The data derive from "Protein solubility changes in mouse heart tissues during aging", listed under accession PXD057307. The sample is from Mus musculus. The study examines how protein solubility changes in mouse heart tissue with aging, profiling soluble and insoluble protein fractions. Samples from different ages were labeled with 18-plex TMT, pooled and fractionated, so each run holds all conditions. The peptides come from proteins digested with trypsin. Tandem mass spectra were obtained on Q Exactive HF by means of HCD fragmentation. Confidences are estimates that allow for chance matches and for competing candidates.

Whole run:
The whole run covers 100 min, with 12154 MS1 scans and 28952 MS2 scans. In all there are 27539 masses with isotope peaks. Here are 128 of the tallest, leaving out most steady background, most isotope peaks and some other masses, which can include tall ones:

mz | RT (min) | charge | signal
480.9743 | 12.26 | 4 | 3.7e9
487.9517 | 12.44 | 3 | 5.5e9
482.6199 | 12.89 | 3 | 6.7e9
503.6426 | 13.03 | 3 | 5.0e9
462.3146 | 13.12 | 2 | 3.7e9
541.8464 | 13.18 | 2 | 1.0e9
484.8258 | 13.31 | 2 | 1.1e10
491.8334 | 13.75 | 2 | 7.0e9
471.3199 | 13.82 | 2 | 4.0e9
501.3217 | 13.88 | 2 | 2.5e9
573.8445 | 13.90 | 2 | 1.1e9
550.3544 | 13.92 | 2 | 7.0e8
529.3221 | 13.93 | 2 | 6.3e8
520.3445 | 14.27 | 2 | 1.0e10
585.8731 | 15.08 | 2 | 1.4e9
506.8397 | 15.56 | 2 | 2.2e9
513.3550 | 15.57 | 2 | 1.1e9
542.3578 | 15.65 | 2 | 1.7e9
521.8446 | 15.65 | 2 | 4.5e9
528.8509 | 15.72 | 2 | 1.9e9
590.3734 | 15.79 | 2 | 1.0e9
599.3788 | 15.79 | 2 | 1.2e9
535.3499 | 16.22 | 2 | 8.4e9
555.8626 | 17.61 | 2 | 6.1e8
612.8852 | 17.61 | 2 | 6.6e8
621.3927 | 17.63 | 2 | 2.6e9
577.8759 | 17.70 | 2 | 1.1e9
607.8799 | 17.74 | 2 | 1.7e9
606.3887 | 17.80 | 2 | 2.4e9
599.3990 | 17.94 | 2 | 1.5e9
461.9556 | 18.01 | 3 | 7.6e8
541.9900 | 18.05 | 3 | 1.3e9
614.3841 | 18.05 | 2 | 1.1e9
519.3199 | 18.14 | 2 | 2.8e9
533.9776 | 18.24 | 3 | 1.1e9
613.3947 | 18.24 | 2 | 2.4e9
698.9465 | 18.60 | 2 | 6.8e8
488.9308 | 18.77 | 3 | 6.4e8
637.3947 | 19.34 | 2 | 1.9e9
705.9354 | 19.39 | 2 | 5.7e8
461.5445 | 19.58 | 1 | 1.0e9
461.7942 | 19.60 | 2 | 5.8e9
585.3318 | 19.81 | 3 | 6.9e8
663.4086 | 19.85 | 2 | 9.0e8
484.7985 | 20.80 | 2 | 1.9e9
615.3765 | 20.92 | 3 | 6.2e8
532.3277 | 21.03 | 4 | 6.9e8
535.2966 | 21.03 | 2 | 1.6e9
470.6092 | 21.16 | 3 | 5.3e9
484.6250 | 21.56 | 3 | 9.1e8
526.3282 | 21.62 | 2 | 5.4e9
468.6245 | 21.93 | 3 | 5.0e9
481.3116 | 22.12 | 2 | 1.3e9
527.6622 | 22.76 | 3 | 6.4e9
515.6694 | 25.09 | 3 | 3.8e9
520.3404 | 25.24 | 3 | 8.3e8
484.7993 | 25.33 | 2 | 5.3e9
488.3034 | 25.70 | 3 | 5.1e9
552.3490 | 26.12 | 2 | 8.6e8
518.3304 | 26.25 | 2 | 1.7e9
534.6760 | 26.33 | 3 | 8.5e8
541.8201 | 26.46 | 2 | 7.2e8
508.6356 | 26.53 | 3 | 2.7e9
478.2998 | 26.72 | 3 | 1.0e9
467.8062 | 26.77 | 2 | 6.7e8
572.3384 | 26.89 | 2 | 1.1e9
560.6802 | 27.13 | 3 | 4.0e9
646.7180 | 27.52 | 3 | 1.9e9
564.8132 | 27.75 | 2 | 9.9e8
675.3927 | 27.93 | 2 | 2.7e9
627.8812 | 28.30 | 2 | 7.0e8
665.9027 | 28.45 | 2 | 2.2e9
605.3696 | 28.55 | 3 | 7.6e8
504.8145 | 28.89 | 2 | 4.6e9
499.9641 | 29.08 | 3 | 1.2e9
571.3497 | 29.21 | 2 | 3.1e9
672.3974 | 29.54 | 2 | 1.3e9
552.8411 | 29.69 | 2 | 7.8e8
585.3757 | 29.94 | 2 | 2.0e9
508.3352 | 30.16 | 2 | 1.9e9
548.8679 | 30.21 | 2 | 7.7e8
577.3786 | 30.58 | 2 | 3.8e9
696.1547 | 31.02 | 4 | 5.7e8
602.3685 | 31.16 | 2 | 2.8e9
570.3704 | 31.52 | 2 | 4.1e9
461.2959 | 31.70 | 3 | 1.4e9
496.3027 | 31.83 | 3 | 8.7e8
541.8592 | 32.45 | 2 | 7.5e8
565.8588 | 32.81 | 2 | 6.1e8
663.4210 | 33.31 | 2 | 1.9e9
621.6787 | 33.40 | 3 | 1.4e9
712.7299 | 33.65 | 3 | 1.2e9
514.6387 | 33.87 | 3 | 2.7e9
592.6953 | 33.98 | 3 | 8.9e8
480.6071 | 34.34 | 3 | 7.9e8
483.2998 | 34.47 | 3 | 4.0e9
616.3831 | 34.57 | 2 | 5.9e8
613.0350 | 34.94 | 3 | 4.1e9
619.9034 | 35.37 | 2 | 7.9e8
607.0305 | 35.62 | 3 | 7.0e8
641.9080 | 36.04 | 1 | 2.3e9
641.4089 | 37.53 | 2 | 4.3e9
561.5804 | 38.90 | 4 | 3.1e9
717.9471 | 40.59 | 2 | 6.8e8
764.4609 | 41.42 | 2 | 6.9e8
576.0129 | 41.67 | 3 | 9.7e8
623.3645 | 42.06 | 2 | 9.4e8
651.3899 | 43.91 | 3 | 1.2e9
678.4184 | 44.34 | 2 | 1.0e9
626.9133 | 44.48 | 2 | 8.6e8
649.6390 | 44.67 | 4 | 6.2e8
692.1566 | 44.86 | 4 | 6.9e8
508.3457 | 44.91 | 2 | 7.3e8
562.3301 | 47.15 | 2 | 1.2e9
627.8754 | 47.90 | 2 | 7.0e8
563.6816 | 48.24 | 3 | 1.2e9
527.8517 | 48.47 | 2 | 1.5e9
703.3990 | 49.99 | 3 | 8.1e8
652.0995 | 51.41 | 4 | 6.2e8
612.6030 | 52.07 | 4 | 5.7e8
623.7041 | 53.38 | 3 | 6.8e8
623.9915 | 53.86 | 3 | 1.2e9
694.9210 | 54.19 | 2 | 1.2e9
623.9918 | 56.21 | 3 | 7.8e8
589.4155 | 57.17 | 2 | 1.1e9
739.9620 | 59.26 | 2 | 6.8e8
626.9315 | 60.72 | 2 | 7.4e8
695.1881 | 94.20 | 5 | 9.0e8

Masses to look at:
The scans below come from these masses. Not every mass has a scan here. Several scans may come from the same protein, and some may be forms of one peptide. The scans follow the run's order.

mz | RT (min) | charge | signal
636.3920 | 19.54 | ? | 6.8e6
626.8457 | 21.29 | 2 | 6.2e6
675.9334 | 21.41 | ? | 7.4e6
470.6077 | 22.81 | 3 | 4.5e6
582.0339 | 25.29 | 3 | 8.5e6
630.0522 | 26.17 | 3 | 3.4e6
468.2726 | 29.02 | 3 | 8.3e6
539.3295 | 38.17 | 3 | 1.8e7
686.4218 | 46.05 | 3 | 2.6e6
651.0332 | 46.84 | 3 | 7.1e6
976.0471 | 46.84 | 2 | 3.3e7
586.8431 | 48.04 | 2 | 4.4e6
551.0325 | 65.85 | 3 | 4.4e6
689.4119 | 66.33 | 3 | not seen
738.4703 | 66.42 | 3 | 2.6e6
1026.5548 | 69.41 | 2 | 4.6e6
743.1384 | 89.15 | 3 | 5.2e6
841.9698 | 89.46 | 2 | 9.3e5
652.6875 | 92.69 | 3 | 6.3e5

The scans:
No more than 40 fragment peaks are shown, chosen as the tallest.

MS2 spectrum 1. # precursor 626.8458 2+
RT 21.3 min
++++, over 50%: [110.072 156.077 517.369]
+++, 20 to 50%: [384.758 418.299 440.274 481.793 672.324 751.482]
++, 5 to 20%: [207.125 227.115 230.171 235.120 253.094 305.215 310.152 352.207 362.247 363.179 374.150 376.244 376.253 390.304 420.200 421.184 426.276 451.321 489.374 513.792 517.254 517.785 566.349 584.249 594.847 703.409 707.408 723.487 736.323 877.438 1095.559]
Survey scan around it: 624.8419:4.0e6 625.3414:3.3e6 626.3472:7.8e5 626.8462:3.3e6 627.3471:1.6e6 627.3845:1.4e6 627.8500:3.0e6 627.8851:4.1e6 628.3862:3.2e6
Annotation: 156.077 [y1], 227.115 [y2], 374.150 [y3], 736.323 [y6], 418.299 [b1], 517.369 [b2], 751.482 [b4], 376.244 [b4^2+], 440.274 [b5^2+], 513.792 [b6^2+], 310.152 [y3-CH4SO], 672.324 [y6-CH4SO], 390.304 [a1], 489.374 [a2], 723.487 [a4], 594.847 [parent-CH4SO^2+], 207.125 [int(PH-CO)], 235.120 [int(PH)], 363.179 [int(PHQ)], 110.072 [H immonium], 305.215 [whole tag]
Proposed sequence: [+304.2071]-LVPHQM[+15.9949]AH [secure]
From: Cytochrome c oxidase subunit 5B, mitochondrial (Cox5b, P19536)

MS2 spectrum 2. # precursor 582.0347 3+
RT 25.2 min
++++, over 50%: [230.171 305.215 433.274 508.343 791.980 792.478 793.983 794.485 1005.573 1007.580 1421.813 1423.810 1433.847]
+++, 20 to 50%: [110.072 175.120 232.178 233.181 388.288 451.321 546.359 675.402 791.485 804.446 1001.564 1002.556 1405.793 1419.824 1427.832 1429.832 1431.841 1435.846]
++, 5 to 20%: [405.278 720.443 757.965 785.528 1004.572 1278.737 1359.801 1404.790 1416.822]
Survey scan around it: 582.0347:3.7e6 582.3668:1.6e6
Annotation: 451.321 [y1], 508.343 [y2], 433.274 [b1], 546.359 [b2], 675.402 [b3], 804.446 [b4], 405.278 [a1], 305.215 [whole tag]
Proposed sequence: [+304.2071]-QLEEK[+304.2071]GK[+304.2071] [secure]
From: Hyaluronan mediated motility receptor (Hmmr, Q00547)

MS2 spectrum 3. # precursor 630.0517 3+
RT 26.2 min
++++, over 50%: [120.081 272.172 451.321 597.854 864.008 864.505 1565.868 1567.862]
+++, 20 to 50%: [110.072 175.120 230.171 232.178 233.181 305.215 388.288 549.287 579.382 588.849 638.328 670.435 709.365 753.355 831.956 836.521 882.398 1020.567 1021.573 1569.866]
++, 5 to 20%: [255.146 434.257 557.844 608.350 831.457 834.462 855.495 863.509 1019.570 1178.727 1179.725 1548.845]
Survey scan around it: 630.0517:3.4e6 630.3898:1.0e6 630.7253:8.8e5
Annotation: 451.321 [y1], 579.382 [y2], 836.521 [y5], 670.435 [y7^2+], 434.257 [b1], 549.287 [b2], 305.215 [whole tag]
Proposed sequence: [+304.2071]-EDAK[+304.2071]GSLQK[+304.2071] [probable]
From: Laminin subunit alpha-2 (Lama2, Q60675)

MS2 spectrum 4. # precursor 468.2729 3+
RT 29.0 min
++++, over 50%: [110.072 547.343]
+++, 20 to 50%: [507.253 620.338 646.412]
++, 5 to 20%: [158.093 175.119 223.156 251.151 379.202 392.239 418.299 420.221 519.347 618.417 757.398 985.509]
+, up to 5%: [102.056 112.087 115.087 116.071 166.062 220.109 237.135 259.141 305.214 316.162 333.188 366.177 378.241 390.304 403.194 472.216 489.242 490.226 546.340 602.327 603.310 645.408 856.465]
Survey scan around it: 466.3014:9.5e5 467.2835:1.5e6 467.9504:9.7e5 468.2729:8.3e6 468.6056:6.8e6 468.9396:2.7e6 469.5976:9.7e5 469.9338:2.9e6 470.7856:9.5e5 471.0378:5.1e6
Annotation: 175.119 [y1], 333.188 [y3], 420.221 [y4], 507.253 [y5], 620.338 [y6], 757.398 [y7], 379.202 [y7^2+], 856.465 [y8], 985.509 [y9], 418.299 [b1], 547.343 [b2], 646.412 [b3], 392.239 [b4^2+], 158.093 [y1-NH3], 259.141 [y2-NH3], 316.162 [y3-NH3], 403.194 [y4-NH3], 489.242 [y5-H2O], 490.226 [y5-NH3], 602.327 [y6-H2O], 603.310 [y6-NH3], 390.304 [a1], 519.347 [a2], 618.417 [a3], 223.156 [int(HL-CO)], 237.135 [int(VH)], 251.151 [int(HL)], 366.177 [int(EVH)], 102.056 [E immonium], 110.072 [H immonium], 112.087 [R-NH3 immonium], 305.214 [whole tag]
Proposed sequence: [+304.2071]-LEVHLSSGTR [secure]
From: Laminin subunit alpha-2 (Lama2, Q60675)

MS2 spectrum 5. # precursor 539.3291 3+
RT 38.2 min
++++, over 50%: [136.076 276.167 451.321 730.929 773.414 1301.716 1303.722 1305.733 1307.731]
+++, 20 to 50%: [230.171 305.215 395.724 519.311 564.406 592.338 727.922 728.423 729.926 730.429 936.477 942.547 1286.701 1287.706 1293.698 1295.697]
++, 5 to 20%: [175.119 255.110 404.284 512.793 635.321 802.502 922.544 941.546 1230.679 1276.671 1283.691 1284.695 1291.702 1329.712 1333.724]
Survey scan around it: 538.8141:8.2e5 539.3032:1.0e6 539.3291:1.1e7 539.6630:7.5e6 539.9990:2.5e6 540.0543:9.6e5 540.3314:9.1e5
Annotation: 451.321 [y1], 564.406 [y2], 404.284 [b1], 519.311 [b2], 395.724 [b4^2+], 773.414 [b4-NH3], 936.477 [b5-NH3], 136.076 [Y immonium], 305.215 [whole tag]
Proposed sequence: [+304.2071]-VDRDYVLK[+304.2071] [secure]
From: Protein HTATIP2 (Htatip2, Q9Z2G9)

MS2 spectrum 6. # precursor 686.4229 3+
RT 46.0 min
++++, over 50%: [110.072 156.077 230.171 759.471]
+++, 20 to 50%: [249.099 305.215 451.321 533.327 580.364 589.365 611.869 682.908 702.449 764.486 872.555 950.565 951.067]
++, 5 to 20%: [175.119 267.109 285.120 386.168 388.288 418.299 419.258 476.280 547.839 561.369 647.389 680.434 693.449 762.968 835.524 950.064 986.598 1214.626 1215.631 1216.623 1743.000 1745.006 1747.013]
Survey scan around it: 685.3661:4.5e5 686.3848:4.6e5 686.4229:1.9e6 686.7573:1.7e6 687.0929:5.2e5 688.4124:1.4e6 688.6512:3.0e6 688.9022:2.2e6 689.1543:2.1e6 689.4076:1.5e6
Annotation: 451.321 [y1], 580.364 [y2], 693.449 [y3], 764.486 [y4], 835.524 [y5], 762.968 [y8^2+], 418.299 [b1], 533.327 [b2], 547.839 [b4^2+], 611.869 [b5^2+], 647.389 [b6^2+], 682.908 [b7^2+], 305.215 [whole tag]
Proposed sequence: [+304.2071]-LDK[+304.2071]EQAALEK[+304.2071] [secure]
From: Coiled-coil domain-containing protein 93 (Ccdc93, Q7TQK5)

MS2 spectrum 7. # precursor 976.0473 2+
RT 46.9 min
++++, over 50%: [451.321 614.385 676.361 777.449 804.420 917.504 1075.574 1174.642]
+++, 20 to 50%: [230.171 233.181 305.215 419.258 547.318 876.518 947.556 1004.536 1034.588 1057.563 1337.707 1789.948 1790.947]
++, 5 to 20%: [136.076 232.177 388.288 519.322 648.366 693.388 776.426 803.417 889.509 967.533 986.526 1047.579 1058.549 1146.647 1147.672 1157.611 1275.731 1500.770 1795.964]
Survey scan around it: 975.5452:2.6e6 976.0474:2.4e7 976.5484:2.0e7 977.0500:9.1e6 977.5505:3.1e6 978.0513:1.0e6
Annotation: 451.321 [y1], 614.385 [y2], 777.449 [y3], 876.518 [y4], 947.556 [y5], 1034.588 [y6], 1147.672 [y7], 1275.731 [y8], 419.258 [b1], 547.318 [b2], 676.361 [b3], 804.420 [b4], 917.504 [b5], 1004.536 [b6], 1075.574 [b7], 1174.642 [b8], 1337.707 [b9], 1500.770 [b10], 986.526 [b6-H2O], 1057.563 [b7-H2O], 1058.549 [b7-NH3], 1157.611 [b8-NH3], 519.322 [a2], 648.366 [a3], 776.426 [a4], 889.509 [a5], 1047.579 [a7], 1146.647 [a8], 967.533 [parent-NH3^2+], 136.076 [Y immonium], 305.215 [whole tag]
Proposed sequence: [+304.2071]-NQEQLSAVYYK[+304.2071] [secure]
From: Nebulette (Nebl, Q3UU58)

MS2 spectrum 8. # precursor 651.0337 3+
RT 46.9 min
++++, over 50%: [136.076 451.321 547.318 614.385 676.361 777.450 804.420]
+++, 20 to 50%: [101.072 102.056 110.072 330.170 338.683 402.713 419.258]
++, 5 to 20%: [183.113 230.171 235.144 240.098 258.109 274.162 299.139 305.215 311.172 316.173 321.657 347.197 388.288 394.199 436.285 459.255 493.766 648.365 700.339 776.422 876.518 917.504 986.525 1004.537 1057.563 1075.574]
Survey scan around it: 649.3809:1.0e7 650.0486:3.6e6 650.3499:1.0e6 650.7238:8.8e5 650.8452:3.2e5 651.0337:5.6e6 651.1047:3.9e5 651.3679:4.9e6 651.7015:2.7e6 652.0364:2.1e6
Same neutral mass as scan 7, in a different charge state and at about the same time. The peaks in common include scan 7's b4, b5, b6, b7, y1, y2, y3 and y4.
Annotation: 451.321 [y1], 614.385 [y2], 777.450 [y3], 876.518 [y4], 419.258 [b1], 547.318 [b2], 676.361 [b3], 804.420 [b4], 917.504 [b5], 1004.537 [b6], 1075.574 [b7], 986.525 [b6-H2O], 1057.563 [b7-H2O], 648.365 [a3], 776.422 [a4], 240.098 [int(QE-H2O)], 258.109 [int(QE)], 101.072 [Q immonium], 102.056 [E immonium], 136.076 [Y immonium], 305.215 [whole tag]
Proposed sequence: [+304.2071]-NQEQLSAVYYK[+304.2071] [secure]
From: Nebulette (Nebl, Q3UU58)

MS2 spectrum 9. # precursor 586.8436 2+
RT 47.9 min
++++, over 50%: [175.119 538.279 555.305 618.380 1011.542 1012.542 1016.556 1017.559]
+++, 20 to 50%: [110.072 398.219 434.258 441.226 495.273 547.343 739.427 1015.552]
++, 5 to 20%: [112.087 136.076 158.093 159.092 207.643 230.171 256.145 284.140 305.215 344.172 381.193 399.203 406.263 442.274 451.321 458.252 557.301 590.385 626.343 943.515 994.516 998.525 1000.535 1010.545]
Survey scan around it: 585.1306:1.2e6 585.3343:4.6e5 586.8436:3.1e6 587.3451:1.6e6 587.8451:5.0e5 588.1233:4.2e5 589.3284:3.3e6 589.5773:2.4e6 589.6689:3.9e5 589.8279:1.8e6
Annotation: 175.119 [y1], 458.252 [y3], 555.305 [y4], 626.343 [y5], 739.427 [y6], 434.258 [b1], 547.343 [b2], 618.380 [b3], 158.093 [y1-NH3], 344.172 [y2-NH3], 441.226 [y3-NH3], 538.279 [y4-NH3], 406.263 [a1], 590.385 [a3], 256.145 [int(PW-CO)], 284.140 [int(PW)], 381.193 [int(PPW)], 112.087 [R-NH3 immonium], 159.092 [W immonium], 305.215 [whole tag]
Proposed sequence: [+304.2071]-ELAPPWR [secure]
From: Cardiomyopathy-associated protein 5 (Cmya5, Q70KF4)

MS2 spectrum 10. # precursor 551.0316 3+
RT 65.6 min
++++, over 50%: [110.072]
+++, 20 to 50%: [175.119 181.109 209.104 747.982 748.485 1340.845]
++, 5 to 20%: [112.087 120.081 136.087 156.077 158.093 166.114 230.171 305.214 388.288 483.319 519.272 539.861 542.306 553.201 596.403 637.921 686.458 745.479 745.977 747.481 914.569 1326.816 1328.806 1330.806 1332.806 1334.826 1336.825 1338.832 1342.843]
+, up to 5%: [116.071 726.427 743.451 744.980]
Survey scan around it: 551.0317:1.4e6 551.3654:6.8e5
Annotation: 175.119 [y1], 686.458 [y6], 914.569 [y8], 483.319 [b3^2+], 539.861 [b4^2+], 596.403 [b5^2+], 158.093 [y1-NH3], 637.921 [b6-H2O^2+], 112.087 [R-NH3 immonium], 305.214 [whole tag]
Proposed sequence: [+304.2071]-K[+304.2071]VEILTALR [secure]
From: Protein LZIC (Lzic, Q8K3C3)

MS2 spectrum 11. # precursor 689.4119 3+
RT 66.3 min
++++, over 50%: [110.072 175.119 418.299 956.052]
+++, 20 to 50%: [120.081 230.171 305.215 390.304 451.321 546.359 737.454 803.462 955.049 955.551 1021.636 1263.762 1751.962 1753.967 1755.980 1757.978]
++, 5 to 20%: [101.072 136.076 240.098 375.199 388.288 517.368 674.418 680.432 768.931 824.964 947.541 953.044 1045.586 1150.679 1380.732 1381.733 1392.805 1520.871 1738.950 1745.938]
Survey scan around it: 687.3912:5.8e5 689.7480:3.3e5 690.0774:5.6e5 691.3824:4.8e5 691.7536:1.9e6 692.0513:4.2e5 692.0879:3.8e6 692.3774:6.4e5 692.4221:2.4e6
Annotation: 175.119 [y1], 375.199 [y3], 1021.636 [y6], 1150.679 [y7], 1263.762 [y8], 1392.805 [y9], 1520.871 [y10], 824.964 [y11^2+], 418.299 [b1], 546.359 [b2], 674.418 [b3], 803.462 [b4], 1045.586 [b6], 390.304 [a1], 101.072 [Q immonium], 305.215 [whole tag]
Proposed sequence: [+304.2071]-LQQEIETLK[+304.2071]AER [secure]
From: Coiled-coil domain-containing protein 93 (Ccdc93, Q7TQK5)

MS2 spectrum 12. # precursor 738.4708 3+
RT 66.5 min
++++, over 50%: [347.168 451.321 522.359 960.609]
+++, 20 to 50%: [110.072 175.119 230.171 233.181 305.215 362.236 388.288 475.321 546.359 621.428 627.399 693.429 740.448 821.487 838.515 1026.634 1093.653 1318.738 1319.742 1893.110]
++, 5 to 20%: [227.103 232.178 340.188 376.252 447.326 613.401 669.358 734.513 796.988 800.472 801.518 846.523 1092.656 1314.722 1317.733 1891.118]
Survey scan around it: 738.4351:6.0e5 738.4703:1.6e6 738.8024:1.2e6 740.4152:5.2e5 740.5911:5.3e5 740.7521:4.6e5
Annotation: 451.321 [y1], 522.359 [y2], 621.428 [y3], 734.513 [y4], 960.609 [y6], 362.236 [b1], 475.321 [b2], 546.359 [b3], 693.429 [b4], 821.487 [b5], 627.399 [b6^2+], 740.448 [b8^2+], 796.988 [b9^2+], 846.523 [b10^2+], 447.326 [a2], 227.103 [int(PE)], 340.188 [int(PEI)], 305.215 [whole tag]
Proposed sequence: [+304.2071]-GIAFQK[+304.2071]PEIVAK[+304.2071] [secure]
From: Laminin subunit alpha-2 (Lama2, Q60675)

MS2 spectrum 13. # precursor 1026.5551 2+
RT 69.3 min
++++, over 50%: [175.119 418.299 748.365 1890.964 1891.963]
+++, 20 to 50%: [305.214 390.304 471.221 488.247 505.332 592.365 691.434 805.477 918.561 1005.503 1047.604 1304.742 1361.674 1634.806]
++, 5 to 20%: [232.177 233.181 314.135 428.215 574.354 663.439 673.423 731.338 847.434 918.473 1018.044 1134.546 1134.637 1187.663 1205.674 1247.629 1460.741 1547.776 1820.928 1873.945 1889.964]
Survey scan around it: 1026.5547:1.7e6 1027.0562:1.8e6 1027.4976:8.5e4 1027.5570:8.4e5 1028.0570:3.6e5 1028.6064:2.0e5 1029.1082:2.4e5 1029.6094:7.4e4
Annotation: 175.119 [y1], 488.247 [y4], 748.365 [y6], 847.434 [y7], 918.473 [y8], 1005.503 [y9], 1134.546 [y10], 1247.629 [y11], 1361.674 [y12], 1460.741 [y13], 1547.776 [y14], 1634.806 [y15], 418.299 [b1], 505.332 [b2], 592.365 [b3], 691.434 [b4], 805.477 [b5], 918.561 [b6], 1047.604 [b7], 1134.637 [b8], 1205.674 [b9], 1304.742 [b10], 471.221 [y4-NH3], 731.338 [y6-NH3], 574.354 [b3-H2O], 673.423 [b4-H2O], 1187.663 [b9-H2O], 390.304 [a1], 663.439 [a4], 1018.044 [parent-NH3^2+], 314.135 [int(PTD)], 305.214 [whole tag]
Proposed sequence: [+304.2071]-LSSVNLESAVPYPTDR [secure]
From: Laminin subunit alpha-2 (Lama2, Q60675)

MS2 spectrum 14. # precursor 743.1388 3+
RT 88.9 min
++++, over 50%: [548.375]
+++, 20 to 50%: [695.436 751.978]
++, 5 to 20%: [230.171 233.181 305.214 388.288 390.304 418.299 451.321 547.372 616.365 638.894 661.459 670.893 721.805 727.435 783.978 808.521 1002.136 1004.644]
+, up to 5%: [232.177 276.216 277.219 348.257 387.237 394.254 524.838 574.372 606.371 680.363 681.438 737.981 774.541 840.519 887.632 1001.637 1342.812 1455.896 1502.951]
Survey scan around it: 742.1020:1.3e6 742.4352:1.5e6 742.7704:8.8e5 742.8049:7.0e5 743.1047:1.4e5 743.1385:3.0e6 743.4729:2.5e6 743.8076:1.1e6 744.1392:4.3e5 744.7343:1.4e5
Annotation: 451.321 [y1], 548.375 [y2], 661.459 [y3], 774.541 [y4], 887.632 [y5], 418.299 [b1], 680.363 [b3], 606.371 [b5^2+], 670.893 [b6^2+], 727.435 [b7^2+], 783.978 [b8^2+], 840.519 [b9^2+], 616.365 [b3-CH4SO], 1502.951 [b8-CH4SO], 390.304 [a1], 721.805 [parent-CH4SO^3+], 305.214 [whole tag]
Proposed sequence: [+304.2071]-LM[+15.9949]DK[+304.2071]VELLLPK[+304.2071] [secure]
From: Mitochondrial pyruvate carrier 2 (Mpc2, Q9D023)

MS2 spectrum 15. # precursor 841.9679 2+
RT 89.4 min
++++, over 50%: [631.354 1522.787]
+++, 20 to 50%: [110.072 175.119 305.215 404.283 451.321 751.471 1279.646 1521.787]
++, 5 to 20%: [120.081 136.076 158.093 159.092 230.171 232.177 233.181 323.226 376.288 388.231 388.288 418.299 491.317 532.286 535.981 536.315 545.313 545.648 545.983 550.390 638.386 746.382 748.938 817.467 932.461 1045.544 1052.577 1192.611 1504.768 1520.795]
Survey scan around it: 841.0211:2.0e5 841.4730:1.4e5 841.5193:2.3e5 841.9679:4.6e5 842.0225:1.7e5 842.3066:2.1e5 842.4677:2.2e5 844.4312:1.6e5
Annotation: 175.119 [y1], 388.231 [y4], 532.286 [y6], 631.354 [y7], 746.382 [y8], 932.461 [y9], 1045.544 [y10], 1192.611 [y11], 1279.646 [y12], 404.283 [b1], 491.317 [b2], 638.386 [b3], 751.471 [b4], 1052.577 [b6], 158.093 [y1-NH3], 376.288 [a1], 120.081 [F immonium], 159.092 [W immonium], 305.215 [whole tag]
Proposed sequence: [+304.2071]-VSFLWDVGSGVGR [secure]
From: Laminin subunit alpha-2 (Lama2, Q60675)

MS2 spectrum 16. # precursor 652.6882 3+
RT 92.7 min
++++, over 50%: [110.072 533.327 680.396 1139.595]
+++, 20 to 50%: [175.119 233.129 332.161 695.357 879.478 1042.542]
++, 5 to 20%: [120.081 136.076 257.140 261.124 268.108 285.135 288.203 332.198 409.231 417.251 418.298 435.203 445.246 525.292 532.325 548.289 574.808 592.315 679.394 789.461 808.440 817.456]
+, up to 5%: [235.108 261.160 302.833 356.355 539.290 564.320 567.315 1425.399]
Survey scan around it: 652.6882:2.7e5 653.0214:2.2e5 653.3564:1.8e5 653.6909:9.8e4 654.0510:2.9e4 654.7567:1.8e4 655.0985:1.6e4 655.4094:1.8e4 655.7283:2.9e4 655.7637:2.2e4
Annotation: 175.119 [y1], 435.203 [y3], 548.289 [y4], 695.357 [y5], 808.440 [y6], 879.478 [y7], 1042.542 [y8], 1139.595 [y9], 418.298 [b1], 533.327 [b2], 680.396 [b3], 817.456 [b4], 409.231 [b4^2+], 539.290 [b6^2+], 574.808 [b7^2+], 789.461 [a4], 233.129 [int(PY-CO)], 235.108 [int(YA)], 257.140 [int(FH-CO)], 261.124 [int(PY)], 261.160 [int(IF)], 285.135 [int(FH)], 332.161 [int(PYA)], 332.198 [int(AIF)], 445.246 [int(PYAI)], 592.315 [int(PYAIF)], 110.072 [H immonium], 120.081 [F immonium], 136.076 [Y immonium]
Proposed sequence: [+304.2071]-LDFHPYAIFLMER [secure]
From: Prostacyclin synthase (Ptgis, O35074)

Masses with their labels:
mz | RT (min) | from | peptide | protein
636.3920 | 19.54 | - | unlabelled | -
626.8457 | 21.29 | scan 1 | [+304.2071]-LVPHQM[+15.9949]AH | Cox5b
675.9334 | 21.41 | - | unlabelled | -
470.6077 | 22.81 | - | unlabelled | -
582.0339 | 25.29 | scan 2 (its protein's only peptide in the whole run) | [+304.2071]-QLEEK[+304.2071]GK[+304.2071] | Hmmr (rests on one peptide)
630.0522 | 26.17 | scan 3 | [+304.2071]-EDAK[+304.2071]GSLQK[+304.2071] | Lama2
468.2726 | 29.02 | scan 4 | [+304.2071]-LEVHLSSGTR | Lama2
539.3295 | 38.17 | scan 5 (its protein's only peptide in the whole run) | [+304.2071]-VDRDYVLK[+304.2071] | Htatip2 (rests on one peptide)
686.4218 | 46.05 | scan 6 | [+304.2071]-LDK[+304.2071]EQAALEK[+304.2071] | Ccdc93
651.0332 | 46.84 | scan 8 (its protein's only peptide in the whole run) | [+304.2071]-NQEQLSAVYYK[+304.2071] | Nebl (rests on one peptide)
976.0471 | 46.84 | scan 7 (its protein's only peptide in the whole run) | [+304.2071]-NQEQLSAVYYK[+304.2071] | Nebl (rests on one peptide)
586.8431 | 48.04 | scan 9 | [+304.2071]-ELAPPWR | Cmya5
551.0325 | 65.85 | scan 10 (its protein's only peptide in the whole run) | [+304.2071]-K[+304.2071]VEILTALR | Lzic (rests on one peptide)
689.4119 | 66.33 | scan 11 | [+304.2071]-LQQEIETLK[+304.2071]AER | Ccdc93
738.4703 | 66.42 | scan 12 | [+304.2071]-GIAFQK[+304.2071]PEIVAK[+304.2071] | Lama2
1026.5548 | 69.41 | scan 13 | [+304.2071]-LSSVNLESAVPYPTDR | Lama2
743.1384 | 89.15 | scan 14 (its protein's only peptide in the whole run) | [+304.2071]-LM[+15.9949]DK[+304.2071]VELLLPK[+304.2071] | Mpc2 (rests on one peptide)
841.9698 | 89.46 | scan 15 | [+304.2071]-VSFLWDVGSGVGR | Lama2
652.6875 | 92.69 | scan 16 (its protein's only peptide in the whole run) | [+304.2071]-LDFHPYAIFLMER | Ptgis (rests on one peptide)

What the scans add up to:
- Scans 3, 4, 12, 13 and 15: 5 peptides of Laminin subunit alpha-2 (Lama2, Q60675). These scans cover residues 696-711, 1205-1216, 1961-1969, 2200-2212 and 2591-2600 of its 3118 residues.
- Scans 6 and 11: 2 peptides of Coiled-coil domain-containing protein 93 (Ccdc93, Q7TQK5). These scans cover residues 364-373 and 414-425 of its 629 residues.